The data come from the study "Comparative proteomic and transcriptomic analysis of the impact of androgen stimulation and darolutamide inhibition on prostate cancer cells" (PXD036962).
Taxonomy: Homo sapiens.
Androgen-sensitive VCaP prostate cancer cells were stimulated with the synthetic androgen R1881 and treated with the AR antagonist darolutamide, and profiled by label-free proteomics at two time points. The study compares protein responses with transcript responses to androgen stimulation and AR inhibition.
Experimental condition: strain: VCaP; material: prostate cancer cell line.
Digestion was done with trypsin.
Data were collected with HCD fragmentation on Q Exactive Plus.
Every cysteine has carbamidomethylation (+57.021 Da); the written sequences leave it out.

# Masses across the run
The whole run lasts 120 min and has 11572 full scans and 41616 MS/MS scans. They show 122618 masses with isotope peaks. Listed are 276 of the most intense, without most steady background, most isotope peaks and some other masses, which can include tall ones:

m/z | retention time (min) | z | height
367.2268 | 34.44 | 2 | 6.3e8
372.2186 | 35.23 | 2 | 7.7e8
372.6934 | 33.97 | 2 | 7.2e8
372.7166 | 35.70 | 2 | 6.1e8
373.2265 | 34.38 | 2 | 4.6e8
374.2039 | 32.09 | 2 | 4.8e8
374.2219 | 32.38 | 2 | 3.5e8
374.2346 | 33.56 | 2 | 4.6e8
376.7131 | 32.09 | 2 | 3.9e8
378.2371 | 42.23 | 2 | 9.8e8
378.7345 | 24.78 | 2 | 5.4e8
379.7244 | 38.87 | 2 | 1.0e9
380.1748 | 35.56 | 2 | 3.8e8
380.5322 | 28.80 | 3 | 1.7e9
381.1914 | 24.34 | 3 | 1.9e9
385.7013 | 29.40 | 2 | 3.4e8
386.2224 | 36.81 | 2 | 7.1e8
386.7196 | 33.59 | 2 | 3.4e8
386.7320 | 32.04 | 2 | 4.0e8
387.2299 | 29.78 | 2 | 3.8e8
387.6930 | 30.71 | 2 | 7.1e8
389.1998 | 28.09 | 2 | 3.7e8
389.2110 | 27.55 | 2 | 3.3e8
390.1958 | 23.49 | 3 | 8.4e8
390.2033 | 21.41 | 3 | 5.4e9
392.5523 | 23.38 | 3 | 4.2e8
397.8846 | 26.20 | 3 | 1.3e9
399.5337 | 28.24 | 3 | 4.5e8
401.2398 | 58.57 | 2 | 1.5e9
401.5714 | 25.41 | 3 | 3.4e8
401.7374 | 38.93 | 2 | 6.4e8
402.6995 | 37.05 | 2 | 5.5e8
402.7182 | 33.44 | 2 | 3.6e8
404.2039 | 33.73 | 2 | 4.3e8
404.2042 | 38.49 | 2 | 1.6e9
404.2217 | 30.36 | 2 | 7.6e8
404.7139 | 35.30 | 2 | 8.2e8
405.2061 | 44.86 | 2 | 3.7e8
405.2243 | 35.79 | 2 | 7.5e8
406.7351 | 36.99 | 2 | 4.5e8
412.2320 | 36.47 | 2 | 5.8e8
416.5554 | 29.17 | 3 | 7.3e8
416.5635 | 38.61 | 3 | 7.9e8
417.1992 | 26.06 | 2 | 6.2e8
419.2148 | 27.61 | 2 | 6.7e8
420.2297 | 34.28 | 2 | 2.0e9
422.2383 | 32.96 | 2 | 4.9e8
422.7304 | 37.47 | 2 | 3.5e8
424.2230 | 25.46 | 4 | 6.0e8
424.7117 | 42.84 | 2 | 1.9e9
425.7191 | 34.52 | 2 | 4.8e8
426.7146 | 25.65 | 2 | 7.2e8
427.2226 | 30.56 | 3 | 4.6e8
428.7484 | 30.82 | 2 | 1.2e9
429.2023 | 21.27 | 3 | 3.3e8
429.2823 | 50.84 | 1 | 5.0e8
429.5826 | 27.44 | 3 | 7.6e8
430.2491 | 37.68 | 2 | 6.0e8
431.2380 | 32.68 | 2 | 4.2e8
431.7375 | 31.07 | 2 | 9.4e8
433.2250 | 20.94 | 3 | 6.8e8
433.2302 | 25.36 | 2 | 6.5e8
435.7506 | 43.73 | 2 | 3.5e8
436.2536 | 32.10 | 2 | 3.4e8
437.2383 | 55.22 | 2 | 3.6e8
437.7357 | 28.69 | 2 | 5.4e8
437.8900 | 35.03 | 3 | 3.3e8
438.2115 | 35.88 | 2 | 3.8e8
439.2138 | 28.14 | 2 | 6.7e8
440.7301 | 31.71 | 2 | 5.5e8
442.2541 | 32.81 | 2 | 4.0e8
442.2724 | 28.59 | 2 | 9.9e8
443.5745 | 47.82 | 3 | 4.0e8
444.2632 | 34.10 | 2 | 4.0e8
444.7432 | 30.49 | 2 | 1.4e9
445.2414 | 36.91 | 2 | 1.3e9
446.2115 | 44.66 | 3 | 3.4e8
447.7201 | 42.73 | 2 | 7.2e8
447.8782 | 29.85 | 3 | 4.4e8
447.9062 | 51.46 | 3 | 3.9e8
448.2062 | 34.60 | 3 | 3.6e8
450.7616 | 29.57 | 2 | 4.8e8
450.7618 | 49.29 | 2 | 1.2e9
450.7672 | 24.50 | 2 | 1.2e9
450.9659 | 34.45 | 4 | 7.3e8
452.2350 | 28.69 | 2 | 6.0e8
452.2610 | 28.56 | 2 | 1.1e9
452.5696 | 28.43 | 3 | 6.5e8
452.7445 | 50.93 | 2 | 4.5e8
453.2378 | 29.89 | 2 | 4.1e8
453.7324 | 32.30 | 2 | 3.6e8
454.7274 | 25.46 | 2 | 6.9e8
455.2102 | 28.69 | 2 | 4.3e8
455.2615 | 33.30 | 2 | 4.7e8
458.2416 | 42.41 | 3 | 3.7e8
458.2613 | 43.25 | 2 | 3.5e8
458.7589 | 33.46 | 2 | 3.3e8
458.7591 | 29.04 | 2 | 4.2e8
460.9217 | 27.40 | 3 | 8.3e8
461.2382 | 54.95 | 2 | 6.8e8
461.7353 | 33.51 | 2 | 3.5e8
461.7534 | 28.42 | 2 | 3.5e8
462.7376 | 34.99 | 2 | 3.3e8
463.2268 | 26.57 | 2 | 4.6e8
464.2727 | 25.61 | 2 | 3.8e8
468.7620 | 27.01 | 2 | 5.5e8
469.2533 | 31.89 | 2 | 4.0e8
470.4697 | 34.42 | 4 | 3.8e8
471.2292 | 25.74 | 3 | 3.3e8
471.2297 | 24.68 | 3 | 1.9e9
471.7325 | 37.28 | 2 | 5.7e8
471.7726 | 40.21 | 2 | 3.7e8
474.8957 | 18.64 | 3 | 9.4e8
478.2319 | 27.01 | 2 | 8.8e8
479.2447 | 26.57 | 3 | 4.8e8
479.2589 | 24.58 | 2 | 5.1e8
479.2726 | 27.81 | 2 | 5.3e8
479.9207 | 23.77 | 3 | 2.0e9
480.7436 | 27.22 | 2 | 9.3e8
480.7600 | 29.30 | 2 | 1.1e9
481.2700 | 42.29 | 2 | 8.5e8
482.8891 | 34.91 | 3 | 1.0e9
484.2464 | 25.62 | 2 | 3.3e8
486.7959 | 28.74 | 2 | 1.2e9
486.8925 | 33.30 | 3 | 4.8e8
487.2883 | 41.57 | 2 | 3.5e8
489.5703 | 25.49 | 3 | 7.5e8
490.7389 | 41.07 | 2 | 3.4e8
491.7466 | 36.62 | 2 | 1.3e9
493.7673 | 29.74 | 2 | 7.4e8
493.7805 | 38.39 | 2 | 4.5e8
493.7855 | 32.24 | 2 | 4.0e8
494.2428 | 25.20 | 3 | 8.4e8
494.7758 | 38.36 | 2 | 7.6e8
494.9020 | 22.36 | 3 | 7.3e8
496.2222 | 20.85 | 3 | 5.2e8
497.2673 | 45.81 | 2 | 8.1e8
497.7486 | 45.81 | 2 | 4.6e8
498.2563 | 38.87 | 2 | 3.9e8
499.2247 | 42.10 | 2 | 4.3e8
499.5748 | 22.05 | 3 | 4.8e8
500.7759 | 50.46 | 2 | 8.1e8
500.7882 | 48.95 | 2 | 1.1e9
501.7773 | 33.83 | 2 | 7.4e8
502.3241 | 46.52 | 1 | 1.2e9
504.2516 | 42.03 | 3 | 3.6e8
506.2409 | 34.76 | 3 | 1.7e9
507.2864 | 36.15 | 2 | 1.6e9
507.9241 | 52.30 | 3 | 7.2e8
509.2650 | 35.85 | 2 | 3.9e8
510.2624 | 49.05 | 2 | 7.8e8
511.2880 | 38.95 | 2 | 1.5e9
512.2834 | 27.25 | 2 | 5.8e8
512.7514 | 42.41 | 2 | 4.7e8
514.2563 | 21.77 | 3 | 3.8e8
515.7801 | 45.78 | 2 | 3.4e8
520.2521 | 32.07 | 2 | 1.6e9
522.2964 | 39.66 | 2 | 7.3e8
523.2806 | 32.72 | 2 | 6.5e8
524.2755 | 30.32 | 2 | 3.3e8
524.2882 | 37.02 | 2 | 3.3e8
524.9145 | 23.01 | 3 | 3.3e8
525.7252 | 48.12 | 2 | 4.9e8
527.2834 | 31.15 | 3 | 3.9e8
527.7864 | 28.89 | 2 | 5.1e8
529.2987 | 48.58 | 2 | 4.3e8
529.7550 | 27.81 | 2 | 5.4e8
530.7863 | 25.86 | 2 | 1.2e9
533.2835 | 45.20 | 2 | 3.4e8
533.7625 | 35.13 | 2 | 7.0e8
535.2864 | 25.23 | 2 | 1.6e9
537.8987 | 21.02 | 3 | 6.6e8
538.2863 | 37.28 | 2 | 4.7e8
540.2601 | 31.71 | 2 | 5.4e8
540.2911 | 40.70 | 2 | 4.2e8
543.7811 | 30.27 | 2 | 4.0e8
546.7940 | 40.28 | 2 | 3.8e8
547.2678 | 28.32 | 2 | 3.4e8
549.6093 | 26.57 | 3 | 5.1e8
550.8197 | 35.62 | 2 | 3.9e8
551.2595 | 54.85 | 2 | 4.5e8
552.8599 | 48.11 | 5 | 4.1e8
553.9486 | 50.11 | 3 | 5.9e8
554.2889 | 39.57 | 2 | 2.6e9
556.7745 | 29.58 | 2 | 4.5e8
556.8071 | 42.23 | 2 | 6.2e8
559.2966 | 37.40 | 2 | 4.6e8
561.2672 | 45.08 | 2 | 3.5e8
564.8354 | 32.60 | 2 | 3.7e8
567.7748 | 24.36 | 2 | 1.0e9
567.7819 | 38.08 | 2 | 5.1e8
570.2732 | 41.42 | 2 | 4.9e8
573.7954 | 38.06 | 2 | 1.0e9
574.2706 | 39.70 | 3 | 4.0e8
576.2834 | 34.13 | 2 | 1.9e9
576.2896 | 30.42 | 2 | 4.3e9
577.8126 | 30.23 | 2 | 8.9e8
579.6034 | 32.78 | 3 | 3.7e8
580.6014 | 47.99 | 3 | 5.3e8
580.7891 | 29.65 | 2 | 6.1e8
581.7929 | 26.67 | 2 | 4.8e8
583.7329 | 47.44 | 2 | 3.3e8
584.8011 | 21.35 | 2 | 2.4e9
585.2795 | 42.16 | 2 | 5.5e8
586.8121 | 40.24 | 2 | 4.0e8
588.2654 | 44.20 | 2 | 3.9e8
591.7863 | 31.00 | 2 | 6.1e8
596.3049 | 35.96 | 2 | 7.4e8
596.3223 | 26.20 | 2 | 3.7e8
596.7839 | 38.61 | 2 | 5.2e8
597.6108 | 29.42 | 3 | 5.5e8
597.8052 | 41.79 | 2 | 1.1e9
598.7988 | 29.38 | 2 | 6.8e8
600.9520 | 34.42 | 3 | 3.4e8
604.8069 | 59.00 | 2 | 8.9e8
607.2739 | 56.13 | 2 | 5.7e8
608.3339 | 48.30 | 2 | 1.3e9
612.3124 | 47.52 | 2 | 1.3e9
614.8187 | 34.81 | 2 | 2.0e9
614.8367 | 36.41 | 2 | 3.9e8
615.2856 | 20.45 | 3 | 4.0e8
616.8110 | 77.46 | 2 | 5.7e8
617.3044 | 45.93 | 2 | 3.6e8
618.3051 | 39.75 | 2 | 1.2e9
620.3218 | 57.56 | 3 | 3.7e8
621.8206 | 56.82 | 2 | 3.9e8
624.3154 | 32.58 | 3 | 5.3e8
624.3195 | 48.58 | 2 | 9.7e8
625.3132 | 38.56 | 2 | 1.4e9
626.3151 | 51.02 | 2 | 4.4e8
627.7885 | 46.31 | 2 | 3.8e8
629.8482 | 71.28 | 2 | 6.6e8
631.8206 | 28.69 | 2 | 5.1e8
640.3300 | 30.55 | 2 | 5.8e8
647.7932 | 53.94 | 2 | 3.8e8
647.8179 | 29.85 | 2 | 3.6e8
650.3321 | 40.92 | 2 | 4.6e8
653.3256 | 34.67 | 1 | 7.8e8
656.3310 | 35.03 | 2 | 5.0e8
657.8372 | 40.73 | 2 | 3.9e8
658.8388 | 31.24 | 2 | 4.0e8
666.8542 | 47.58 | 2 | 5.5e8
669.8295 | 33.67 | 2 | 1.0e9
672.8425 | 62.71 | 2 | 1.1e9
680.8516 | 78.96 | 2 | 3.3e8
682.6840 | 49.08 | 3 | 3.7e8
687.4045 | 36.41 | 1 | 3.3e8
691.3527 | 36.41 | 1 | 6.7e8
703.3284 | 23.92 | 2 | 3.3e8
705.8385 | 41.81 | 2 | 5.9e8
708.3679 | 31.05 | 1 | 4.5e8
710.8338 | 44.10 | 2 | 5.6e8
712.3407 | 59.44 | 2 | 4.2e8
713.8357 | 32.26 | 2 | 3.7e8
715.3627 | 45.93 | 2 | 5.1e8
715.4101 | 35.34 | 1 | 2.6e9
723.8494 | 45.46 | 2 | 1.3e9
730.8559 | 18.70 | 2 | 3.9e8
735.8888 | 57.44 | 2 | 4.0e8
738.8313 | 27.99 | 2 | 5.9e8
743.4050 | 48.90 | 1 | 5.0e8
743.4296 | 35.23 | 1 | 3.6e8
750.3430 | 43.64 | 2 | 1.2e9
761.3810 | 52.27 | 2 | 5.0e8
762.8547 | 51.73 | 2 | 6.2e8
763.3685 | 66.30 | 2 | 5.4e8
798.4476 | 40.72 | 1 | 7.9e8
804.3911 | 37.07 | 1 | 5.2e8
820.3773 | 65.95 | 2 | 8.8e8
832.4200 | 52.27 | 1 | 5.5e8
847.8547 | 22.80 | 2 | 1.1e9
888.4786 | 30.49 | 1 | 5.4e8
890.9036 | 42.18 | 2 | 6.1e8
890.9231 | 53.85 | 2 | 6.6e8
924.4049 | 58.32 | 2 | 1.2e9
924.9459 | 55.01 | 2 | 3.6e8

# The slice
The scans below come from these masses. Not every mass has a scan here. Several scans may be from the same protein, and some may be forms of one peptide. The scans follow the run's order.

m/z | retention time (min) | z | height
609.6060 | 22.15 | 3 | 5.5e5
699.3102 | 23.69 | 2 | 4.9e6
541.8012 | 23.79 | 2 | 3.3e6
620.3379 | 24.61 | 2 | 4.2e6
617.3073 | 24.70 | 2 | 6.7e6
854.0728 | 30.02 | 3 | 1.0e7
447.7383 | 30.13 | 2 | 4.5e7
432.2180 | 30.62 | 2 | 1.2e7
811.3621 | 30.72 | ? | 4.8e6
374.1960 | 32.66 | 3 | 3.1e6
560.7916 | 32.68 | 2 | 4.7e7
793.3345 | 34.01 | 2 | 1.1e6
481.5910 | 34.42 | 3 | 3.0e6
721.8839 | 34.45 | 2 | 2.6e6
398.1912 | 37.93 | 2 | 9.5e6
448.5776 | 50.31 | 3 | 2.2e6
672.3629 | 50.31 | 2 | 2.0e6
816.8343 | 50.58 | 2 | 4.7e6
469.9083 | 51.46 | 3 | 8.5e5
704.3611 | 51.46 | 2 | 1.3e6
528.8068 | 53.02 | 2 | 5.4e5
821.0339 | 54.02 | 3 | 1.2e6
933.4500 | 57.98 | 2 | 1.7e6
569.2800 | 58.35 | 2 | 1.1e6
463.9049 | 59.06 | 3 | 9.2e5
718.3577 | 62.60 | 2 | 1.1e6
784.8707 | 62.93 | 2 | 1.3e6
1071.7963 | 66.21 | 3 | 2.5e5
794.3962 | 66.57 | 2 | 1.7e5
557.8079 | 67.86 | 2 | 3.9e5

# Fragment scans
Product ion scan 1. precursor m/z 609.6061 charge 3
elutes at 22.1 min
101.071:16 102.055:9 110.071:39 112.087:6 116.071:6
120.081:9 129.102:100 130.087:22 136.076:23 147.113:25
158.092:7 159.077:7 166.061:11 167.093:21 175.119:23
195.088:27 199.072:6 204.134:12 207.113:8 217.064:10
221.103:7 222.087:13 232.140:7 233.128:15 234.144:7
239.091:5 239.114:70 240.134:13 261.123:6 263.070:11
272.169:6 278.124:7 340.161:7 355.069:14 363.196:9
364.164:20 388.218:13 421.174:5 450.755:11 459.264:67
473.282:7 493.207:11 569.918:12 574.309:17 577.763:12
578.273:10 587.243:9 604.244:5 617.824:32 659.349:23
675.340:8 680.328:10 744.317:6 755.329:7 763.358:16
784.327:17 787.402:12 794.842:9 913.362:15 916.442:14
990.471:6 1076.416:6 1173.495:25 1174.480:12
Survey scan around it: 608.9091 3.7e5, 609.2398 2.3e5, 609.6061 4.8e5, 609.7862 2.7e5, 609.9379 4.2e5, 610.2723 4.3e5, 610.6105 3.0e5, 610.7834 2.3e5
Assigned peaks:
147.113 y1
204.134 y2
364.164 y3
493.207 y4
784.327 y6
913.362 y7
1076.416 y8
1173.495 y9
587.243 y9 2+
744.317 y12 2+
794.842 y13 2+
239.114 b2
340.161 b3
129.102 y1-H2O
130.087 y1-NH3
604.244 y5-NH3
221.103 b2-H2O
421.174 int. EYQ
101.071 Q immonium
102.055 E immonium
110.071 H immonium
136.076 Y immonium
Proposed peptide: THTGEKPYEYQECGK (high)
Source protein: Zinc finger protein 440 (ZNF440, Q8IYI8)

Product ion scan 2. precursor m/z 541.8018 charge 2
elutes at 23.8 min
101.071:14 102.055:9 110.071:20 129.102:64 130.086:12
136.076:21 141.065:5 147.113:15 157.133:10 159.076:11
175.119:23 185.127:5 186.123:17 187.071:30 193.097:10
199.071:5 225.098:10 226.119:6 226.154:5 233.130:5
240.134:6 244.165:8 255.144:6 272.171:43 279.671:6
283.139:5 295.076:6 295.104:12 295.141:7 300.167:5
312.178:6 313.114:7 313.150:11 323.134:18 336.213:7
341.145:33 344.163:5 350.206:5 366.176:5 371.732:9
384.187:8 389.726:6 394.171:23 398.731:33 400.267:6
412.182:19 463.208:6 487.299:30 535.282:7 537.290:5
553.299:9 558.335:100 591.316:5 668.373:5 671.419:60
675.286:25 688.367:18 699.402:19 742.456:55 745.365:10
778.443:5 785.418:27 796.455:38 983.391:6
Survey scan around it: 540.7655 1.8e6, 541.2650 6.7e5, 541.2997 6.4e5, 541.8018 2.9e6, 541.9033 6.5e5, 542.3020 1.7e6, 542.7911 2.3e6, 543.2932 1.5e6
Assigned peaks:
175.119 y1
272.171 y2
400.267 y3
487.299 y4
558.335 y5
279.671 y5 2+
671.419 y6
336.213 y6 2+
742.456 y7
371.732 y7 2+
341.145 b4
412.182 b5
255.144 y2-NH3
323.134 b4-H2O
394.171 b5-H2O
313.150 a4
384.187 a5
141.065 int. AS-H2O
157.133 int. AI-CO
159.076 int. AS
185.127 int. AI
226.154 int. KP
Proposed peptide: D[-18.0106]GSVAIASKPR (medium) or DGS[-18.0106]VAIASKPR (very low)
The site of the modification is ambiguous.
Source protein: Succinyl-CoA:3-ketoacid coenzyme A transferase 1, mitochondrial (OXCT1, P55809)

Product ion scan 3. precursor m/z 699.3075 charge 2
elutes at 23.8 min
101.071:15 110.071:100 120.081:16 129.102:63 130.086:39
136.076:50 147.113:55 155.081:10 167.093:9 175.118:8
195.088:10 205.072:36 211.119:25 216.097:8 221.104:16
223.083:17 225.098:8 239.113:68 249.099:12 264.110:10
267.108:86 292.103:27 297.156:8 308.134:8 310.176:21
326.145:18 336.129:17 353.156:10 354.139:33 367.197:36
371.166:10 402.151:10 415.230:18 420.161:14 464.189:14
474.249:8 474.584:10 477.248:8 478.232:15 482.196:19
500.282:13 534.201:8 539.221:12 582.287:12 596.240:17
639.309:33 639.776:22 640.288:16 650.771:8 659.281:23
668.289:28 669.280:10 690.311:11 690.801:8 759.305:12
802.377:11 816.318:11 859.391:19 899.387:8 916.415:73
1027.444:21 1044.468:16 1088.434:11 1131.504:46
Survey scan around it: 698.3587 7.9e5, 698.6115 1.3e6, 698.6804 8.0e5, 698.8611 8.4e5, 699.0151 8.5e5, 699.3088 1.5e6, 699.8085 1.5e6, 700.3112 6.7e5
Assigned peaks:
147.113 y1
310.176 y2
367.197 y3
582.287 y5
639.309 y6
802.377 y7
859.391 y8
916.415 y9
1044.468 y10
1131.504 y11
267.108 b2
354.139 b3
482.196 b4
539.221 b5
596.240 b6
759.305 b7
816.318 b8
1088.434 b11
129.102 y1-H2O
130.086 y1-NH3
477.248 y4-H2O
478.232 y4-NH3
899.387 y9-NH3
1027.444 y10-NH3
249.099 b2-H2O
336.129 b3-H2O
464.189 b4-H2O
239.113 a2
326.145 a3
690.801 parent-NH3 2+
216.097 int. SQ
225.098 int. HS
353.156 int. HSQ
101.071 Q immonium
110.071 H immonium
136.076 Y immonium
Proposed peptide: [+27.9949]-THSQGGYGSQGYK (fairly high)
Source protein: Phenylalanine--tRNA ligase alpha subunit (FARSA, Q9Y285)

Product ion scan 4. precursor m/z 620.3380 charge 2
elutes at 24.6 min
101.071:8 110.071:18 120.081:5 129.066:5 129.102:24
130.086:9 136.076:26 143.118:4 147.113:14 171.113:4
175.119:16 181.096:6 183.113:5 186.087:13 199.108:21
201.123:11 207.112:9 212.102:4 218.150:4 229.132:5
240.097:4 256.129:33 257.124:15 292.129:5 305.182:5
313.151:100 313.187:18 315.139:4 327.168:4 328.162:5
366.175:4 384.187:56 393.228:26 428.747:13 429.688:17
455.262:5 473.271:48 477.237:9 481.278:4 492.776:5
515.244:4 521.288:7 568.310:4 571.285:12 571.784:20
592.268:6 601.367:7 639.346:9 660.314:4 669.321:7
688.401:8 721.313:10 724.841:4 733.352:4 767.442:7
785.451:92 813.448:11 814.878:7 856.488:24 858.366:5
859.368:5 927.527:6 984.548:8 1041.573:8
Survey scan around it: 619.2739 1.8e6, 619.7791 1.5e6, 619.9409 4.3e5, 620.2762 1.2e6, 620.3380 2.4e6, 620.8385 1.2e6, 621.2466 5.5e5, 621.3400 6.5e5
Assigned peaks:
147.113 y1
218.150 y2
305.182 y3
473.271 y5
601.367 y6
688.401 y7
785.451 y8
393.228 y8 2+
856.488 y9
428.747 y9 2+
927.527 y10
984.548 y11
492.776 y11 2+
1041.573 y12
521.288 y12 2+
199.108 b2
256.129 b3
313.151 b4
384.187 b5
129.102 y1-H2O
130.086 y1-NH3
201.123 y2-NH3
455.262 y5-H2O
767.442 y8-H2O
181.096 b2-H2O
366.175 b5-H2O
171.113 a2
101.071 int. AG-CO
129.066 int. AG
186.087 int. AGG
257.124 int. AGGA
313.187 int. PSK
327.168 int. AAPS
481.278 int. PSKPA
568.310 int. PSKPAS
Proposed peptide: [+27.9949]-VAGGAAPSKPASAK (fairly high)
Source protein: Nucleolar and coiled-body phosphoprotein 1 (NOLC1, Q14978)

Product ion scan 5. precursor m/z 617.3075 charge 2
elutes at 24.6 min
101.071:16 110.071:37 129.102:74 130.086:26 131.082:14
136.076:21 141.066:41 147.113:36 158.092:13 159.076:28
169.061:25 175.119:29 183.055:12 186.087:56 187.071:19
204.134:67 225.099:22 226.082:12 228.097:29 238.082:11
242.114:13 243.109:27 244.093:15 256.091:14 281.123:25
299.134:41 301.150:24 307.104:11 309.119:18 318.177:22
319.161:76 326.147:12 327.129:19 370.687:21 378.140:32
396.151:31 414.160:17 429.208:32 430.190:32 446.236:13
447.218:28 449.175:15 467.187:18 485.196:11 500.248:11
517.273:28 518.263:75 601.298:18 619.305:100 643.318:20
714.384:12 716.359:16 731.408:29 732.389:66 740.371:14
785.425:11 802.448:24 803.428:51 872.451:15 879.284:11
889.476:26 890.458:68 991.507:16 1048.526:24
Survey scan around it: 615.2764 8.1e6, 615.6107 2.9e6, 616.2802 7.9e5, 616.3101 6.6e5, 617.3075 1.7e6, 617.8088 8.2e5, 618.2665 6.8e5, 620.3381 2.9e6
Assigned peaks:
147.113 y1
204.134 y2
319.161 y3
447.218 y4
619.305 y6
732.389 y7
803.428 y8
890.458 y9
991.507 y10
1048.526 y11
186.087 b2
243.109 b3
716.359 b8
129.102 y1-H2O
130.086 y1-NH3
429.208 y4-H2O
430.190 y4-NH3
601.298 y6-H2O
301.150 y6-H2O 2+
714.384 y7-H2O
872.451 y9-H2O
169.061 b2-NH3
225.099 b3-H2O
226.082 b3-NH3
326.147 b4-H2O
327.129 b4-NH3
414.160 b5-NH3
485.196 b6-NH3
158.092 a2
131.082 int. GT-CO
141.066 int. GT-H2O
159.076 int. GT
244.093 int. QN[+0.9840]
101.071 Q immonium
Proposed peptide: ANGTSALTAQN[+0.9840]GK (fairly high)
Source protein: Nucleolar and coiled-body phosphoprotein 1 (NOLC1, Q14978)

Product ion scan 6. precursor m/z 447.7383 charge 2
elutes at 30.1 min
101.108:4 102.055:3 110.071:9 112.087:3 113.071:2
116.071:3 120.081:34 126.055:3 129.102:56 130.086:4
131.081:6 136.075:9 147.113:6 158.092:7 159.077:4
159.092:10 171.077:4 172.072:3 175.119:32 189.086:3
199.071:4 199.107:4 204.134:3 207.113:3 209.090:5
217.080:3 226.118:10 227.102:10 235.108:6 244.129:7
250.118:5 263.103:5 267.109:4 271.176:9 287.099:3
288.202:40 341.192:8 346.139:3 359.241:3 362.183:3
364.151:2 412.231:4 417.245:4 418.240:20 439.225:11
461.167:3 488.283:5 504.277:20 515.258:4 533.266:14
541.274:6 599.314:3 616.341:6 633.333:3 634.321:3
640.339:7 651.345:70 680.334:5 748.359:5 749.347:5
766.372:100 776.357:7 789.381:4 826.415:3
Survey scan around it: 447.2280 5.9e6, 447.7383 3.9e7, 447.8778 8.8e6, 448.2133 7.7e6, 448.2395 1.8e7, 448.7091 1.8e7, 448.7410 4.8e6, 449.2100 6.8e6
Assigned peaks:
175.119 y1
288.202 y2
417.245 y3
504.277 y4
651.345 y5
766.372 y6
244.129 b2
158.092 y1-NH3
271.176 y2-NH3
633.333 y5-H2O
634.321 y5-NH3
748.359 y6-H2O
749.347 y6-NH3
226.118 b2-H2O
227.102 b2-NH3
101.108 a1
439.225 parent-NH3 2+
189.086 int. SE-CO
199.071 int. SE-H2O
207.113 int. FS-CO
217.080 int. SE
235.108 int. FS
263.103 int. DF
346.139 int. FSE-H2O
364.151 int. FSE
102.055 E immonium
112.087 R-NH3 immonium
120.081 F immonium
Proposed peptide: KDFSELR (high)
Source protein: Protein FAM50A (FAM50A, Q14320)
Another precursor seems to contribute: ASNGDAWVEAHGK (3+), giving y1 147.113, b2 159.077, y2 204.134, y3 341.192, y4 412.231, y5 541.274, y6 640.339, y7 826.415

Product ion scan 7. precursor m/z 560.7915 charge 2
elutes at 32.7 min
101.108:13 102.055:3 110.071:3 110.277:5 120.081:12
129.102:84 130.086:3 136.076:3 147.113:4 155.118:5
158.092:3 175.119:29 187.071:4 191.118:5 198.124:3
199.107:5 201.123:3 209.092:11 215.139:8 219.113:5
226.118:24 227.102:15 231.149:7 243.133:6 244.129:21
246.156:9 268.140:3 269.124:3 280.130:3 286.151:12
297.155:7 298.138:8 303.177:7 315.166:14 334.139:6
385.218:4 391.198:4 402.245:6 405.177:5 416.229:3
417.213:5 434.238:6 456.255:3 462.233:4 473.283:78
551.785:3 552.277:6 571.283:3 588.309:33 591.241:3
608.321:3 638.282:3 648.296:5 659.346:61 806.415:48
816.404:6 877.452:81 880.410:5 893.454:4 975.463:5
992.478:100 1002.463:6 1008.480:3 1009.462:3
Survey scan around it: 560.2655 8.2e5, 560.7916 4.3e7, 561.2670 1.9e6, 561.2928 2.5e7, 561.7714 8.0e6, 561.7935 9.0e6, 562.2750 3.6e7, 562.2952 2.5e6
Assigned peaks:
175.119 y1
303.177 y2
402.245 y3
473.283 y4
588.309 y5
659.346 y6
806.415 y7
877.452 y8
992.478 y9
244.129 b2
315.166 b3
462.233 b4
648.296 b6
158.092 y1-NH3
286.151 y2-NH3
385.218 y3-NH3
456.255 y4-NH3
571.283 y5-NH3
226.118 b2-H2O
227.102 b2-NH3
297.155 b3-H2O
298.138 b3-NH3
101.108 a1
434.238 a4
551.785 parent-H2O 2+
552.277 parent-NH3 2+
187.071 int. DA
191.118 int. AF-CO
219.113 int. AF
334.139 int. DAF
405.177 int. DAFA
120.081 F immonium
Proposed peptide: KDAFADAVQR (high)
Source protein: Far upstream element-binding protein 2 (KHSRP, Q92945)

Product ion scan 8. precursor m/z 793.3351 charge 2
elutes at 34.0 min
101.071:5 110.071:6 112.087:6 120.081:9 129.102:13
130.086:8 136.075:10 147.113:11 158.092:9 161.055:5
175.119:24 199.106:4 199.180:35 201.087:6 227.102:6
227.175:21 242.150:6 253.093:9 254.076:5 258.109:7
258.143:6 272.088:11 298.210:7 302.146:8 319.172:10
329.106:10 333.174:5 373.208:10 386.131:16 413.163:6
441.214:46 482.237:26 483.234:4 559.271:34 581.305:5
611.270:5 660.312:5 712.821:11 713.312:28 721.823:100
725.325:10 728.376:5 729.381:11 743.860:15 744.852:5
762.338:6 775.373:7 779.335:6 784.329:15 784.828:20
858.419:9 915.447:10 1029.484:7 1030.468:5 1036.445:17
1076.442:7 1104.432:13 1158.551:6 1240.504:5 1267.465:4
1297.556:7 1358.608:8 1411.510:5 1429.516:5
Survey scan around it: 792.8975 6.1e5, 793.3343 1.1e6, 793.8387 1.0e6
Assigned peaks:
175.119 y1
319.172 y3
482.237 y4
725.325 y6
441.214 y7 2+
721.823 y13 2+
272.088 b2
329.106 b3
386.131 b4
1104.432 b10
158.092 y1-NH3
302.146 y3-NH3
1036.445 y9-NH3
1297.556 y12-NH3
712.821 y13-H2O 2+
713.312 y13-NH3 2+
254.076 b2-H2O
1076.442 a10
784.329 parent-H2O 2+
101.071 Q immonium
112.087 R-NH3 immonium
120.081 F immonium
136.075 Y immonium
784.828 parent-H2O 2+ M+1
Proposed peptide: [+27.9949]-DQGGFGDRNEYGSR (fairly high)
Source protein: Far upstream element-binding protein 2 (KHSRP, Q92945)

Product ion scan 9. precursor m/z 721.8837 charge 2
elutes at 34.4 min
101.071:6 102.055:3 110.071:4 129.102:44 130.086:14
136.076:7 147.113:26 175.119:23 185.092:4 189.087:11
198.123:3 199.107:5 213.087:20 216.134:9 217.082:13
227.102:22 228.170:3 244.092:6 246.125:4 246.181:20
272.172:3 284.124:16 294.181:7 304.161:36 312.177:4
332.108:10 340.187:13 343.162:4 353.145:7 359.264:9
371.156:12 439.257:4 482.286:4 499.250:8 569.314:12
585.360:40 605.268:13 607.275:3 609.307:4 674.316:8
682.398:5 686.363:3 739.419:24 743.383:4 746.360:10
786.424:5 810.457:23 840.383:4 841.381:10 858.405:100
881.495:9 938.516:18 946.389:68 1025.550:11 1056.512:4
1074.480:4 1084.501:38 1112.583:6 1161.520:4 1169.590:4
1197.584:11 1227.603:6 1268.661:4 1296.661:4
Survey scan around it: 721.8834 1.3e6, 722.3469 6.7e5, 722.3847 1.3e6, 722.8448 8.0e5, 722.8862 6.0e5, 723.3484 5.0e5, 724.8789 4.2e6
Assigned peaks:
147.113 y1
246.181 y2
359.264 y3
585.360 y5
686.363 b7
743.383 b8
858.405 b9
1084.501 b11
1197.584 b12
1296.661 b13
129.102 y1-H2O
130.086 y1-NH3
228.170 y2-H2O
841.381 b9-NH3
1056.512 a11
1169.590 a12
1268.661 a13
244.092 int. AGD
340.187 int. PEI
439.257 int. PEIV
102.055 E immonium
Proposed peptide: RGSLSNAGDPEIVK (fairly high)
Source protein: Nardilysin (NRDC, O43847)
Another precursor seems to contribute: SEDSSGAAGLSGLHR (2+), giving y1 175.119, b2 217.082, y2 312.177, b3 332.108, y4 482.286, y5 569.314, y6 682.398, y7 739.419, y8 810.457, y9 881.495, y10 938.516, y11 1025.550, y12 1112.583, y13 1227.603

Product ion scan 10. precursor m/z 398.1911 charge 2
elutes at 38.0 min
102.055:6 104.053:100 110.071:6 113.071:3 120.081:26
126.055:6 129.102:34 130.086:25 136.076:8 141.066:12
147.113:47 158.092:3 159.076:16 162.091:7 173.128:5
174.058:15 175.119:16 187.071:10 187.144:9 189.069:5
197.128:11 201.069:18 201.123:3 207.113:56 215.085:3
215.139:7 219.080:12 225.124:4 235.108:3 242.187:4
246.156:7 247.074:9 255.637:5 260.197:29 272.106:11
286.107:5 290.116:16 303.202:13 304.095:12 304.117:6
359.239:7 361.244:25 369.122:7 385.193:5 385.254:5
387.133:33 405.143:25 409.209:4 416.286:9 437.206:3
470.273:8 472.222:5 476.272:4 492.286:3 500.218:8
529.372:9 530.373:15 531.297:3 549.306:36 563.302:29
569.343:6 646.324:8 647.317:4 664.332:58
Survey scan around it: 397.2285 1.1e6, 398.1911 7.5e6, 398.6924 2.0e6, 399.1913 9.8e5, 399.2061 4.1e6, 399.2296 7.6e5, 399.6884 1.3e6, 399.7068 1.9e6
Assigned peaks:
147.113 y1
260.197 y2
361.244 y3
492.286 y4
549.306 y5
664.332 y6
247.074 b2
304.095 b3
129.102 y1-H2O
130.086 y1-NH3
242.187 y2-H2O
531.297 y5-H2O
646.324 y6-H2O
219.080 a2
187.144 int. TI-CO
189.069 int. GM
197.128 int. TI-H2O
215.139 int. TI
272.106 int. GMT-H2O
290.116 int. GMT
405.143 int. DGMT
104.053 M immonium
Proposed peptide: MDGMTIK (high)
Source protein: Spliceosome associated factor 3, U4/U6 recycling protein (SART3, Q15020)

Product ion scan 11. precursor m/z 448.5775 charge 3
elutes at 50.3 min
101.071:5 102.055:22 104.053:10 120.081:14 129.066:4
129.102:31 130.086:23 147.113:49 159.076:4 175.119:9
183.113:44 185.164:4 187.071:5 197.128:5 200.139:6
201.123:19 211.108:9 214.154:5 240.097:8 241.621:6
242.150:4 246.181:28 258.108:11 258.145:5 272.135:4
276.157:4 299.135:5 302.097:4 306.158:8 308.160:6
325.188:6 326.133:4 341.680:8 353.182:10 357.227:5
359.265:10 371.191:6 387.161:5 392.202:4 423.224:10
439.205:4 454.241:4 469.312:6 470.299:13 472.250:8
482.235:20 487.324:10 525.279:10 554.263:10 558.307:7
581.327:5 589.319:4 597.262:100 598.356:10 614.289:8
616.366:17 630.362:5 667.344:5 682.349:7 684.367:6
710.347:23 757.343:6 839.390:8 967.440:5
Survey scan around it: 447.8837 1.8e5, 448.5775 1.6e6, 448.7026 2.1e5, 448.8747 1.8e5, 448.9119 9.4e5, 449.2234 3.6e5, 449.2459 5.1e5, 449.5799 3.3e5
Assigned peaks:
147.113 y1
246.181 y2
359.265 y3
487.324 y4
616.366 y5
558.307 y9 2+
129.102 y1-H2O
130.086 y1-NH3
469.312 y4-H2O
470.299 y4-NH3
598.356 y5-H2O
211.108 b2-H2O
326.133 b3-H2O
482.235 b4-H2O
241.621 b4-H2O 2+
597.262 b5-H2O
299.135 b5-H2O 2+
710.347 b6-H2O
839.390 b7-H2O
967.440 b8-H2O
102.055 a1
201.123 a2
214.154 int. QI-CO
240.097 int. EQ-H2O
242.150 int. QI
258.108 int. EQ
272.135 int. DR
353.182 int. IEQ-H2O
371.191 int. IEQ
387.161 int. DRD
101.071 Q immonium
Proposed peptide: EVDRDIEQIVK (high)
Source protein: LysM and putative peptidoglycan-binding domain-containing protein 3 (LYSMD3, Q7Z3D4)

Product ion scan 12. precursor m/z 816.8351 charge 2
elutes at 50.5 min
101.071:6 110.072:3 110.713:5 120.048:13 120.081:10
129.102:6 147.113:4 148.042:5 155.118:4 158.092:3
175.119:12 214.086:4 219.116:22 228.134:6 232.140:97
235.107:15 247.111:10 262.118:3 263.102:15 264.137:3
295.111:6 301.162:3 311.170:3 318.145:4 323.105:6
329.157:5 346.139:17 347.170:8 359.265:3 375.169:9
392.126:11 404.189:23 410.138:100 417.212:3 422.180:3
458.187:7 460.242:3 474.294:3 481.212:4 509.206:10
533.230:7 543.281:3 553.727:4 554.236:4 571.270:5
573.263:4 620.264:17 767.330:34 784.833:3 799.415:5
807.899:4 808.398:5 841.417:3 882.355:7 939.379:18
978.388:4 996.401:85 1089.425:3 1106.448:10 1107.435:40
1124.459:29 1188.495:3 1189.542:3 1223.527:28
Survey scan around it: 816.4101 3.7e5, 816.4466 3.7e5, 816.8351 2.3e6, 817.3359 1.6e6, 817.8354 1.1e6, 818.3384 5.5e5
Assigned peaks:
175.119 y1
232.140 y2
347.170 y3
404.189 y4
533.230 y5
620.264 y6
767.330 y7
882.355 y8
939.379 y9
996.401 y10
1124.459 y11
1223.527 y12
263.102 b2
410.138 b3
509.206 b4
158.092 y1-NH3
329.157 y3-H2O
978.388 y10-H2O
1106.448 y11-H2O
1107.435 y11-NH3
553.727 y11-H2O 2+
346.139 b3-CH4SO
392.126 b3-H2O
573.263 b5-CH4SO
235.107 a2
481.212 a4
784.833 parent-CH4SO 2+
219.116 int. M[+15.9949]V-CO
228.134 int. VQ
247.111 int. M[+15.9949]V
295.111 int. FM[+15.9949]
375.169 int. M[+15.9949]VQ
101.071 Q immonium
120.081 F immonium
Proposed peptide: DFM[+15.9949]VQGGDFSEGN[+0.9840]GR (high)
Source protein: Peptidyl-prolyl cis-trans isomerase G (PPIG, Q13427)

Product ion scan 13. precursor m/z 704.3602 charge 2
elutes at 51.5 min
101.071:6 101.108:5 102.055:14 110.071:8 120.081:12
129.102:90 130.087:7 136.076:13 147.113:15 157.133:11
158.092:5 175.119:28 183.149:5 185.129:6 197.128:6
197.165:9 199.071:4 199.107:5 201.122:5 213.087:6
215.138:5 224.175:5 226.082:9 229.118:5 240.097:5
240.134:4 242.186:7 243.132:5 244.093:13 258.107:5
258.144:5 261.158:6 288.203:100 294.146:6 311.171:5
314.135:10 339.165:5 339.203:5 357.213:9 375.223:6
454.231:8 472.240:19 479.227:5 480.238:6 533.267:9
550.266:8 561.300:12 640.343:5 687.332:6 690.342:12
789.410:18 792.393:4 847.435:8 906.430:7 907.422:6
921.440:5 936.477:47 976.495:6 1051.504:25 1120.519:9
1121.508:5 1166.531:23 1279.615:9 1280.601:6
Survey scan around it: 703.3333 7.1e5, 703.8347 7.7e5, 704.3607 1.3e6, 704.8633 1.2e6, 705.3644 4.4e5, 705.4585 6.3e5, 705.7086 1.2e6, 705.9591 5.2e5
Assigned peaks:
175.119 y1
288.203 y2
561.300 y5
690.342 y6
789.410 y7
936.477 y8
1051.504 y9
1166.531 y10
1279.615 y11
242.186 b2
357.213 b3
472.240 b4
1120.519 b10
158.092 y1-NH3
224.175 b2-H2O
339.203 b3-H2O
454.231 b4-H2O
101.108 a1
201.122 int. LD-CO
229.118 int. LD
102.055 E immonium
120.081 F immonium
Proposed peptide: KLDDFVETGDIR (high)
Source protein: Lysosome membrane protein 2 (SCARB2, Q14108)

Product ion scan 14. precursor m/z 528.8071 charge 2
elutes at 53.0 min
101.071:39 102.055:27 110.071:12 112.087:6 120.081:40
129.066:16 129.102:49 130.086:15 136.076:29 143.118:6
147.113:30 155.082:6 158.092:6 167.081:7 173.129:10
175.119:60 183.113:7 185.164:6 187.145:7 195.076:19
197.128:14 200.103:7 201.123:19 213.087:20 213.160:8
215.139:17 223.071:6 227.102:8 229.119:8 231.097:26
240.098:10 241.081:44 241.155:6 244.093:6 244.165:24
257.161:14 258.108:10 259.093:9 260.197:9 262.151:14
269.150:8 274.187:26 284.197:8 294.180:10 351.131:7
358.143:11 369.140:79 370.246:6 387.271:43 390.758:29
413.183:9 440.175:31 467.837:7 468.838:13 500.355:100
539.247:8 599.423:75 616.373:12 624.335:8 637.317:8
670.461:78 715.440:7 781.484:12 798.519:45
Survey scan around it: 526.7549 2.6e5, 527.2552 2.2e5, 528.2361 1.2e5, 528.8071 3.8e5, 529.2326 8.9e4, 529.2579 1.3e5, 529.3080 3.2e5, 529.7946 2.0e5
Assigned peaks:
175.119 y1
274.187 y2
387.271 y3
500.355 y4
599.423 y5
670.461 y6
798.519 y7
259.093 b2
158.092 y1-NH3
257.161 y2-NH3
370.246 y3-NH3
241.081 b2-H2O
369.140 b3-H2O
440.175 b4-H2O
539.247 b5-H2O
102.055 a1
231.097 a2
185.164 int. VL-CO
200.103 int. QA
213.160 int. VL
240.098 int. EQ-H2O
258.108 int. EQ
284.197 int. AVL
101.071 Q immonium
112.087 R-NH3 immonium
Proposed peptide: EEQAVLLVR (high)
Source protein: GAS2-like protein 1 (GAS2L1, Q99501)

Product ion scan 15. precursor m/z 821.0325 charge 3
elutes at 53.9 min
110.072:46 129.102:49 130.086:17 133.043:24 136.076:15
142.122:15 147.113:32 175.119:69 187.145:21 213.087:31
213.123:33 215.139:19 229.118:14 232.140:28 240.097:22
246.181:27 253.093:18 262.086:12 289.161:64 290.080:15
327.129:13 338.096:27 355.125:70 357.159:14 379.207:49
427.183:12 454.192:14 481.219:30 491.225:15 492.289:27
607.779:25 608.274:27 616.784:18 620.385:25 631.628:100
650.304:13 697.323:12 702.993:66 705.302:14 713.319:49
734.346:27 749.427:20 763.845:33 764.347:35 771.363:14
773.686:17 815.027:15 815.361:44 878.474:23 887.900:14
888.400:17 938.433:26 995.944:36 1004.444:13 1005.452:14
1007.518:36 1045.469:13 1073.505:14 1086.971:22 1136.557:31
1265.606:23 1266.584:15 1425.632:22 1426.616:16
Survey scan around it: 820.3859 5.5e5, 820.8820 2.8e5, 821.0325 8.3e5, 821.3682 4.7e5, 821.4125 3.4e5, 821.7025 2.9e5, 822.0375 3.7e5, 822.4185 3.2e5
Assigned peaks:
175.119 y1
289.161 y2
481.219 y7 2+
616.784 y9 2+
1004.444 y16 2+
702.993 y17 3+
773.686 y19 3+
240.097 b2
355.125 b3
454.192 b4
1086.971 b18 2+
607.779 y9-H2O 2+
608.274 y9-NH3 2+
1426.616 y11-H2O
887.900 y14-NH3 2+
938.433 y15-NH3 2+
995.944 y16-NH3 2+
1045.469 y17-NH3 2+
338.096 b3-NH3
327.129 a3
815.027 parent-H2O 3+
815.361 parent-NH3 3+
427.183 int. PDVD
888.400 y14-NH3 2+ M+1
Proposed peptide: [+27.9949]-NPDVDTSFLPDRDREEEENR (low)
Source protein: Protein FAM50A (FAM50A, Q14320) (or a close relative), if the peptide is right

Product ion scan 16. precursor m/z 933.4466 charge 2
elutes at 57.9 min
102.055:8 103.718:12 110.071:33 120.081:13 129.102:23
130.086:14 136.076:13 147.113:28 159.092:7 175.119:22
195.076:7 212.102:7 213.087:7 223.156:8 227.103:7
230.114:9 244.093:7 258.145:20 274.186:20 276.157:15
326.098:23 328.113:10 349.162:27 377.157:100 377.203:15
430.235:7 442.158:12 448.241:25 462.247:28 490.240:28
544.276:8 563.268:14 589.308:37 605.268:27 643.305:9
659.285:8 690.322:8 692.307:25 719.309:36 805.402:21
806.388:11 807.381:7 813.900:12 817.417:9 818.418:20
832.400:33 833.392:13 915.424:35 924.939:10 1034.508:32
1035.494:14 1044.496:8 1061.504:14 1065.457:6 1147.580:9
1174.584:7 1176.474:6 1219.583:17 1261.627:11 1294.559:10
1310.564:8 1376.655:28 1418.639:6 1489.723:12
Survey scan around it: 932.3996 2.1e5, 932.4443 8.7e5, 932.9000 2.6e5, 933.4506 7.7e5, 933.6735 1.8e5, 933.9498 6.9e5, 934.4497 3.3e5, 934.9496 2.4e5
Assigned peaks:
147.113 y1
276.157 y2
377.203 y3
448.241 y4
563.268 y5
692.307 y6
805.402 y7
1034.508 y9
1147.580 y10
1261.627 y11
1376.655 y12
1489.723 y13
813.900 y14 2+
377.157 b3
490.240 b4
605.268 b5
719.309 b6
832.400 b7
1061.504 b9
1174.584 b10
1418.639 b12
129.102 y1-H2O
130.086 y1-NH3
258.145 y2-H2O
430.235 y4-H2O
915.424 b8-H2O
643.305 b11-H2O 2+
212.102 a2
349.162 a3
462.247 a4
924.939 parent-NH3 2+
230.114 int. TQ
102.055 E immonium
110.071 H immonium
Proposed peptide: [-17.0265]-QQHIDNITQIEDATEK (high)
Source protein: Tripartite motif-containing protein 14 (TRIM14, Q14142)

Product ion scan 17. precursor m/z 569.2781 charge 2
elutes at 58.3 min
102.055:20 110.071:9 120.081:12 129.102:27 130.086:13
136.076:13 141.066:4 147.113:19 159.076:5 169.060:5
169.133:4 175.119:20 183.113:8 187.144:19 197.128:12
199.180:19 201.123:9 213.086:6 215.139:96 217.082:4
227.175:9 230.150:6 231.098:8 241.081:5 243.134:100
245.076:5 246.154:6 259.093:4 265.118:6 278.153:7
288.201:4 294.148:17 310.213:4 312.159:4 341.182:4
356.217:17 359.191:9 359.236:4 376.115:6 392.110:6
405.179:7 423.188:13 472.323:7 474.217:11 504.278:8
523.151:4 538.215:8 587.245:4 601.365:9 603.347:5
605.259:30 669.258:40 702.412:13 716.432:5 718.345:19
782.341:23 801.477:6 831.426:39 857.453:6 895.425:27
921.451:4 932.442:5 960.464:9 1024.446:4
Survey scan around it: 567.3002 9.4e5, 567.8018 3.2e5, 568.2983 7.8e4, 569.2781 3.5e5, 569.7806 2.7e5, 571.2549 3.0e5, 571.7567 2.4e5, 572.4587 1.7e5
Assigned peaks:
147.113 y1
294.148 y2
423.188 y3
538.215 y4
669.258 y5
782.341 y6
895.425 y7
243.134 b2
356.217 b3
129.102 y1-H2O
130.086 y1-NH3
230.150 y2-CH4SO
359.191 y3-CH4SO
405.179 y3-H2O
474.217 y4-CH4SO
605.259 y5-CH4SO
718.345 y6-CH4SO
831.426 y7-CH4SO
960.464 y8-CH4SO
215.139 a2
199.180 int. LI-CO
217.082 int. DE-CO
227.175 int. LI
245.076 int. DE
376.115 int. MDE
392.110 int. DEM[+15.9949]
523.151 int. MDEM[+15.9949]
102.055 E immonium
Proposed peptide: LELIMDEM[+15.9949]K (high)
Source protein: Pumilio homolog 3 (PUM3, Q15397)

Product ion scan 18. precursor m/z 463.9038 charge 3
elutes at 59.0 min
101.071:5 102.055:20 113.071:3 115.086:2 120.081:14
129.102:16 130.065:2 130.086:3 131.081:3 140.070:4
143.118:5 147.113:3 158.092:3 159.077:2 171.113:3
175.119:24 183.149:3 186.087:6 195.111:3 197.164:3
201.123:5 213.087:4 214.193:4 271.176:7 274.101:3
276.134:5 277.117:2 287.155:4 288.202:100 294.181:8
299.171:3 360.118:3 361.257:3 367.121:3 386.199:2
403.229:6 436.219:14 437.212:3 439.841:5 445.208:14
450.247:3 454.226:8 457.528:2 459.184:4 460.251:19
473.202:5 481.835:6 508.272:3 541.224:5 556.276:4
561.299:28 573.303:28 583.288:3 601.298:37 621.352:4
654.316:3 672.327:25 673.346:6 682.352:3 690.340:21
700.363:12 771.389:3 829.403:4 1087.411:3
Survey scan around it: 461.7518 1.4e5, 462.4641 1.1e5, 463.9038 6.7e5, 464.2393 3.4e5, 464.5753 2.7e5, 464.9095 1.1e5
Assigned peaks:
175.119 y1
288.202 y2
403.229 y3
460.251 y4
561.299 y5
690.340 y6
454.226 b4
601.298 b5
700.363 b6
829.403 b7
158.092 y1-NH3
271.176 y2-NH3
386.199 y3-NH3
672.327 y6-H2O
771.389 y7-H2O
436.219 b4-H2O
583.288 b5-H2O
682.352 b6-H2O
214.193 a2
573.303 a5
131.081 int. TG-CO
159.077 int. TG
274.101 int. TGD
360.118 int. D[-18.0106]DF
459.184 int. D[-18.0106]DFV
473.202 int. LD[-18.0106]DF
102.055 E immonium
120.081 F immonium
Proposed peptide: KLD[-18.0106]DFVETGDIR (low) or KLDD[-18.0106]FVETGDIR (low)
The site of the modification is ambiguous.
Source protein: Lysosome membrane protein 2 (SCARB2, Q14108)

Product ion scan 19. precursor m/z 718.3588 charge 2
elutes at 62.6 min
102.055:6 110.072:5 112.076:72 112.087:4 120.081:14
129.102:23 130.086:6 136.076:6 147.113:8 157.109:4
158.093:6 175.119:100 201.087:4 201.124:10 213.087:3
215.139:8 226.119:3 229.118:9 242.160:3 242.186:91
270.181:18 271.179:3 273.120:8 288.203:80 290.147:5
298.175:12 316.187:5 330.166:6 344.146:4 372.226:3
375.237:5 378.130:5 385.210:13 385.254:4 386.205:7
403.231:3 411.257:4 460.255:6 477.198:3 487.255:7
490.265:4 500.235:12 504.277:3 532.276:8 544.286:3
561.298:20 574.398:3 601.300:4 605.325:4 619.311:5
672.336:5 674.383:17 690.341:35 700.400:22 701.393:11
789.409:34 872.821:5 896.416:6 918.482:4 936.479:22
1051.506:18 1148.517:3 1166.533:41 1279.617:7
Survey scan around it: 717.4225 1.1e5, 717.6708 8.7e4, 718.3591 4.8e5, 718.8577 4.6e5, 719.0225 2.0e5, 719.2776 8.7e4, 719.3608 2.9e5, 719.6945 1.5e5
Assigned peaks:
175.119 y1
288.203 y2
403.231 y3
460.255 y4
561.298 y5
690.341 y6
789.409 y7
936.479 y8
1051.506 y9
1166.533 y10
1279.617 y11
270.181 b2
385.210 b3
500.235 b4
1148.517 b10
157.109 y1-H2O
158.093 y1-NH3
271.179 y2-NH3
386.205 y3-NH3
672.336 y6-H2O
129.102 a1
242.186 a2
201.124 int. LD-CO
229.118 int. LD
330.166 int. VET
344.146 int. LDD
378.130 int. DDF
477.198 int. DDFV
102.055 E immonium
112.087 R-NH3 immonium
120.081 F immonium
Proposed peptide: [+27.9949]-KLDDFVETGDIR (low) or K[+27.9949]LDDFVETGDIR (very low)
The site of the modification is ambiguous.
Source protein: Lysosome membrane protein 2 (SCARB2, Q14108)

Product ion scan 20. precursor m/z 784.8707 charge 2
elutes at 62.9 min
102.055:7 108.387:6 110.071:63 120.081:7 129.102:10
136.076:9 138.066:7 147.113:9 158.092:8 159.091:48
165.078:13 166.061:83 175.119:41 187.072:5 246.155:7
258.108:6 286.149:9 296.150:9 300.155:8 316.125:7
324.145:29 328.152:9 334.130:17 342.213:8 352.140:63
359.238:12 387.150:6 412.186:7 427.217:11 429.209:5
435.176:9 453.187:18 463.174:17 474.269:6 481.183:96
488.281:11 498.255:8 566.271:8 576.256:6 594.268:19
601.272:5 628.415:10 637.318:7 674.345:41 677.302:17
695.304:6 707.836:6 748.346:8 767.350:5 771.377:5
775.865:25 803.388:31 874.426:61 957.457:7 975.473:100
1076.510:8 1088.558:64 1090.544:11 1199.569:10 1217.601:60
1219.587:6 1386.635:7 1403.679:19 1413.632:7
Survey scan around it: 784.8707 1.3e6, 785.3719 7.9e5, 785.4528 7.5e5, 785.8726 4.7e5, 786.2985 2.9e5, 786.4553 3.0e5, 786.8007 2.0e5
Assigned peaks:
175.119 y1
246.155 y2
359.238 y3
488.281 y4
674.345 y6
803.388 y7
874.426 y8
975.473 y9
1088.558 y10
1217.601 y11
1403.679 y12
166.061 b1
352.140 b2
481.183 b3
594.268 b4
158.092 y1-NH3
342.213 y3-NH3
957.457 y9-H2O
334.130 b2-H2O
463.174 b3-H2O
576.256 b4-H2O
677.302 b5-H2O
748.346 b6-H2O
138.066 a1
324.145 a2
453.187 a3
566.271 a4
775.865 parent-H2O 2+
187.072 int. EG
258.108 int. AEG
387.150 int. AEGE
102.055 E immonium
110.071 H immonium
159.091 W immonium
Proposed peptide: [+27.9949]-HWELTAEGEEIAR (fairly high)
Source protein: Phenylalanine--tRNA ligase alpha subunit (FARSA, Q9Y285)

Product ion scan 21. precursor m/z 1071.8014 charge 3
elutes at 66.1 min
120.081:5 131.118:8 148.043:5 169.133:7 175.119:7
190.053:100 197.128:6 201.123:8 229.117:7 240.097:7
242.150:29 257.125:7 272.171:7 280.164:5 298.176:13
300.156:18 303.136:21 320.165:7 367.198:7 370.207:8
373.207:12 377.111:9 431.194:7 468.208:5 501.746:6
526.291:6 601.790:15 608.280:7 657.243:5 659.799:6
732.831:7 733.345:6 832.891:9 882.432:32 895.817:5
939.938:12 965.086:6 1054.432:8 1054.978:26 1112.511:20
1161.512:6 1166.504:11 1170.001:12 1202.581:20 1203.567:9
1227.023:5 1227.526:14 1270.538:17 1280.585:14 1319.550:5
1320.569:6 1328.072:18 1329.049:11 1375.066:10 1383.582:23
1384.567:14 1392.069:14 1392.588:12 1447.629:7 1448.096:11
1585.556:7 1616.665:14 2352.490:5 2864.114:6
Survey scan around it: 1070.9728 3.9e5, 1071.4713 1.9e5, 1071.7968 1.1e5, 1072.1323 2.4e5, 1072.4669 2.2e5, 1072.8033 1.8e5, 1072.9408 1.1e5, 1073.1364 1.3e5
Assigned peaks:
175.119 y1
272.171 y2
501.746 y8 2+
1202.581 y10
601.790 y10 2+
732.831 y12 2+
832.891 y14 2+
882.432 y15 2+
939.938 y16 2+
1054.978 y18 2+
1112.511 y19 2+
1170.001 y20 2+
1227.023 y21 2+
1270.538 y22 2+
1328.072 y23 2+
190.053 b1
303.136 b2
431.194 b3
1447.629 y12-NH3
1161.512 y20-NH3 2+
1319.550 y23-NH3 2+
1383.582 y24-NH3 2+
367.198 b3-CH4SO
657.243 b5-NH3
201.123 int. SL
242.150 int. LQ
257.125 int. QQ
370.207 int. LQQ
120.081 F immonium
1227.526 y21 2+ M+1
Proposed peptide: [+42.0106]-M[+15.9949]LQQDSNDDTEDVSLFDAEEETTNRPR (high)
Source protein: Golgi apparatus membrane protein TVP23 homolog B (TVP23B, Q9NYZ1) (or a close relative)

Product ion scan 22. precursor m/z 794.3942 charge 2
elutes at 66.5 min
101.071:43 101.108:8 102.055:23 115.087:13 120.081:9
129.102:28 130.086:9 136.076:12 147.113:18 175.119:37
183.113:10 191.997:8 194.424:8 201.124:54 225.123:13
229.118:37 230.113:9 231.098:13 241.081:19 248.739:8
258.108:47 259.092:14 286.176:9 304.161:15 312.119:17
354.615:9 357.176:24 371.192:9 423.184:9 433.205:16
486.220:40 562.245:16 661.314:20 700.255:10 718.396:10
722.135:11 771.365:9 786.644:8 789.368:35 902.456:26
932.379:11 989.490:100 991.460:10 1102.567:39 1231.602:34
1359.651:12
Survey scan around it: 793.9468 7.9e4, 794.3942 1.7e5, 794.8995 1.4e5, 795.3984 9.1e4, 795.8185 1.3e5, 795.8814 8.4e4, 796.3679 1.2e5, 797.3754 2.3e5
Assigned peaks:
175.119 y1
304.161 y2
433.205 y3
562.245 y4
661.314 y5
789.368 y6
902.456 y7
989.490 y8
1102.567 y9
1231.602 y10
229.118 b2
357.176 b3
486.220 b4
771.365 y6-H2O
201.124 a2
230.113 int. QE-CO
231.098 int. EE-CO
241.081 int. EE-H2O
258.108 int. QE
259.092 int. EE
371.192 int. LQE
101.071 Q immonium
102.055 E immonium
Proposed peptide: DLQELSIQVEEER (high)
Source protein: Zinc finger matrin-type protein 5 (ZMAT5, Q9UDW3)

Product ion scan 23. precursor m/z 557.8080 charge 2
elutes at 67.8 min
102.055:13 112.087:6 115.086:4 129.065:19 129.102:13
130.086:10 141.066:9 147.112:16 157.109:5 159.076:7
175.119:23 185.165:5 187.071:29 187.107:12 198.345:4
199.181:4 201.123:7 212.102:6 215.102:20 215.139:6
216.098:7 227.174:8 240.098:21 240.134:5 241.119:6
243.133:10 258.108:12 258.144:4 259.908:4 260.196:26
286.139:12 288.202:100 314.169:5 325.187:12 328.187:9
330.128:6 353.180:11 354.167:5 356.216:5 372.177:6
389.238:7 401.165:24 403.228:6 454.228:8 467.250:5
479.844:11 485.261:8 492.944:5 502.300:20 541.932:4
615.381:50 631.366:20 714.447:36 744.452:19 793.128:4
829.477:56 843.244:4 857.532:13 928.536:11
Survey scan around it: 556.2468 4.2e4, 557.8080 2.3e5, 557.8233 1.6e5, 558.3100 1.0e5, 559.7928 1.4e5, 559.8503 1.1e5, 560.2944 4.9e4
Assigned peaks:
175.119 y1
288.202 y2
403.228 y3
502.300 y4
615.381 y5
714.447 y6
829.477 y7
928.536 y8
187.071 b2
286.139 b3
401.165 b4
157.109 y1-H2O
159.076 a2
258.144 a3
187.107 int. DV-CO
215.102 int. DV
314.169 int. VDV
328.187 int. DVI
330.128 int. DVD
112.087 R-NH3 immonium
Proposed peptide: ADVDVIVDLR (high)
Source protein: Trafficking protein particle complex subunit 8 (TRAPPC8, Q9Y2L5)

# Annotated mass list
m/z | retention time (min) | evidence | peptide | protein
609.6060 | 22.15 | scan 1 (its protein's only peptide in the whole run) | THTGEKPYEYQECGK | ZNF440 (rests on one peptide)
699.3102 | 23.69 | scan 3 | [+27.9949]-THSQGGYGSQGYK | FARSA
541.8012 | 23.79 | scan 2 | D[-18.0106]GSVAIASKPR (site uncertain) | OXCT1
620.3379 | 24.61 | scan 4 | [+27.9949]-VAGGAAPSKPASAK | NOLC1
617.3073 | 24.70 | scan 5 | ANGTSALTAQN[+0.9840]GK | NOLC1
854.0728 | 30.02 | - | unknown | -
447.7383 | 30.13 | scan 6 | KDFSELR | FAM50A
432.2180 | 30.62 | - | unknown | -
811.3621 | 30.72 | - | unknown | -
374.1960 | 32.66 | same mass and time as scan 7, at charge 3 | KDAFADAVQR | KHSRP
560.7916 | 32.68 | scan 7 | KDAFADAVQR | KHSRP
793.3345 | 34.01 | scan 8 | [+27.9949]-DQGGFGDRNEYGSR | KHSRP
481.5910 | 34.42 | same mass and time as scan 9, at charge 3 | RGSLSNAGDPEIVK | NRDC
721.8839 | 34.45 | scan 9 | RGSLSNAGDPEIVK | NRDC
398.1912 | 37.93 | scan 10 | MDGMTIK | SART3
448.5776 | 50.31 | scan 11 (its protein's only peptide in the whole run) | EVDRDIEQIVK | LYSMD3 (rests on one peptide)
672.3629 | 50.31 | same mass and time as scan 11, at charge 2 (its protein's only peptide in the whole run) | EVDRDIEQIVK | LYSMD3 (rests on one peptide)
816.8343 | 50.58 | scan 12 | DFM[+15.9949]VQGGDFSEGN[+0.9840]GR | PPIG
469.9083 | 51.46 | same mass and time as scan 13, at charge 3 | KLDDFVETGDIR | SCARB2
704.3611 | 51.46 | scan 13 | KLDDFVETGDIR | SCARB2
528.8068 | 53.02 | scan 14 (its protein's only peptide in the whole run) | EEQAVLLVR | GAS2L1 (rests on one peptide)
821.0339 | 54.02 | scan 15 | [+27.9949]-NPDVDTSFLPDRDREEEENR (only a guess) | FAM50A (or a close relative), if the peptide is right
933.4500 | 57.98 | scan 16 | [-17.0265]-QQHIDNITQIEDATEK | TRIM14
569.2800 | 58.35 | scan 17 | LELIMDEM[+15.9949]K | PUM3
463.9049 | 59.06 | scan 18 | KLD[-18.0106]DFVETGDIR (site uncertain) | SCARB2
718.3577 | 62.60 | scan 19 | [+27.9949]-KLDDFVETGDIR (site uncertain) | SCARB2
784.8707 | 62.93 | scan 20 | [+27.9949]-HWELTAEGEEIAR | FARSA
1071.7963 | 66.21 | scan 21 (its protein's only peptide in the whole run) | [+42.0106]-M[+15.9949]LQQDSNDDTEDVSLFDAEEETTNRPR | TVP23B (or a close relative) (rests on one peptide)
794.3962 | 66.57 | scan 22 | DLQELSIQVEEER | ZMAT5
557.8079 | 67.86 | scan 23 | ADVDVIVDLR | TRAPPC8

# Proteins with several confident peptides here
- Scans 3 and 20: 2 peptides of Phenylalanine--tRNA ligase alpha subunit (FARSA, Q9Y285). These scans cover residues 60-72 and 299-311 of its 508 residues.
- Scans 4 and 5: 2 peptides of Nucleolar and coiled-body phosphoprotein 1 (NOLC1, Q14978). These scans cover residues 497-510 and 546-558 of its 699 residues.
- Scans 7 and 8: 2 peptides of Far upstream element-binding protein 2 (KHSRP, Q92945). These scans cover residues 71-80 and 307-320 of its 711 residues.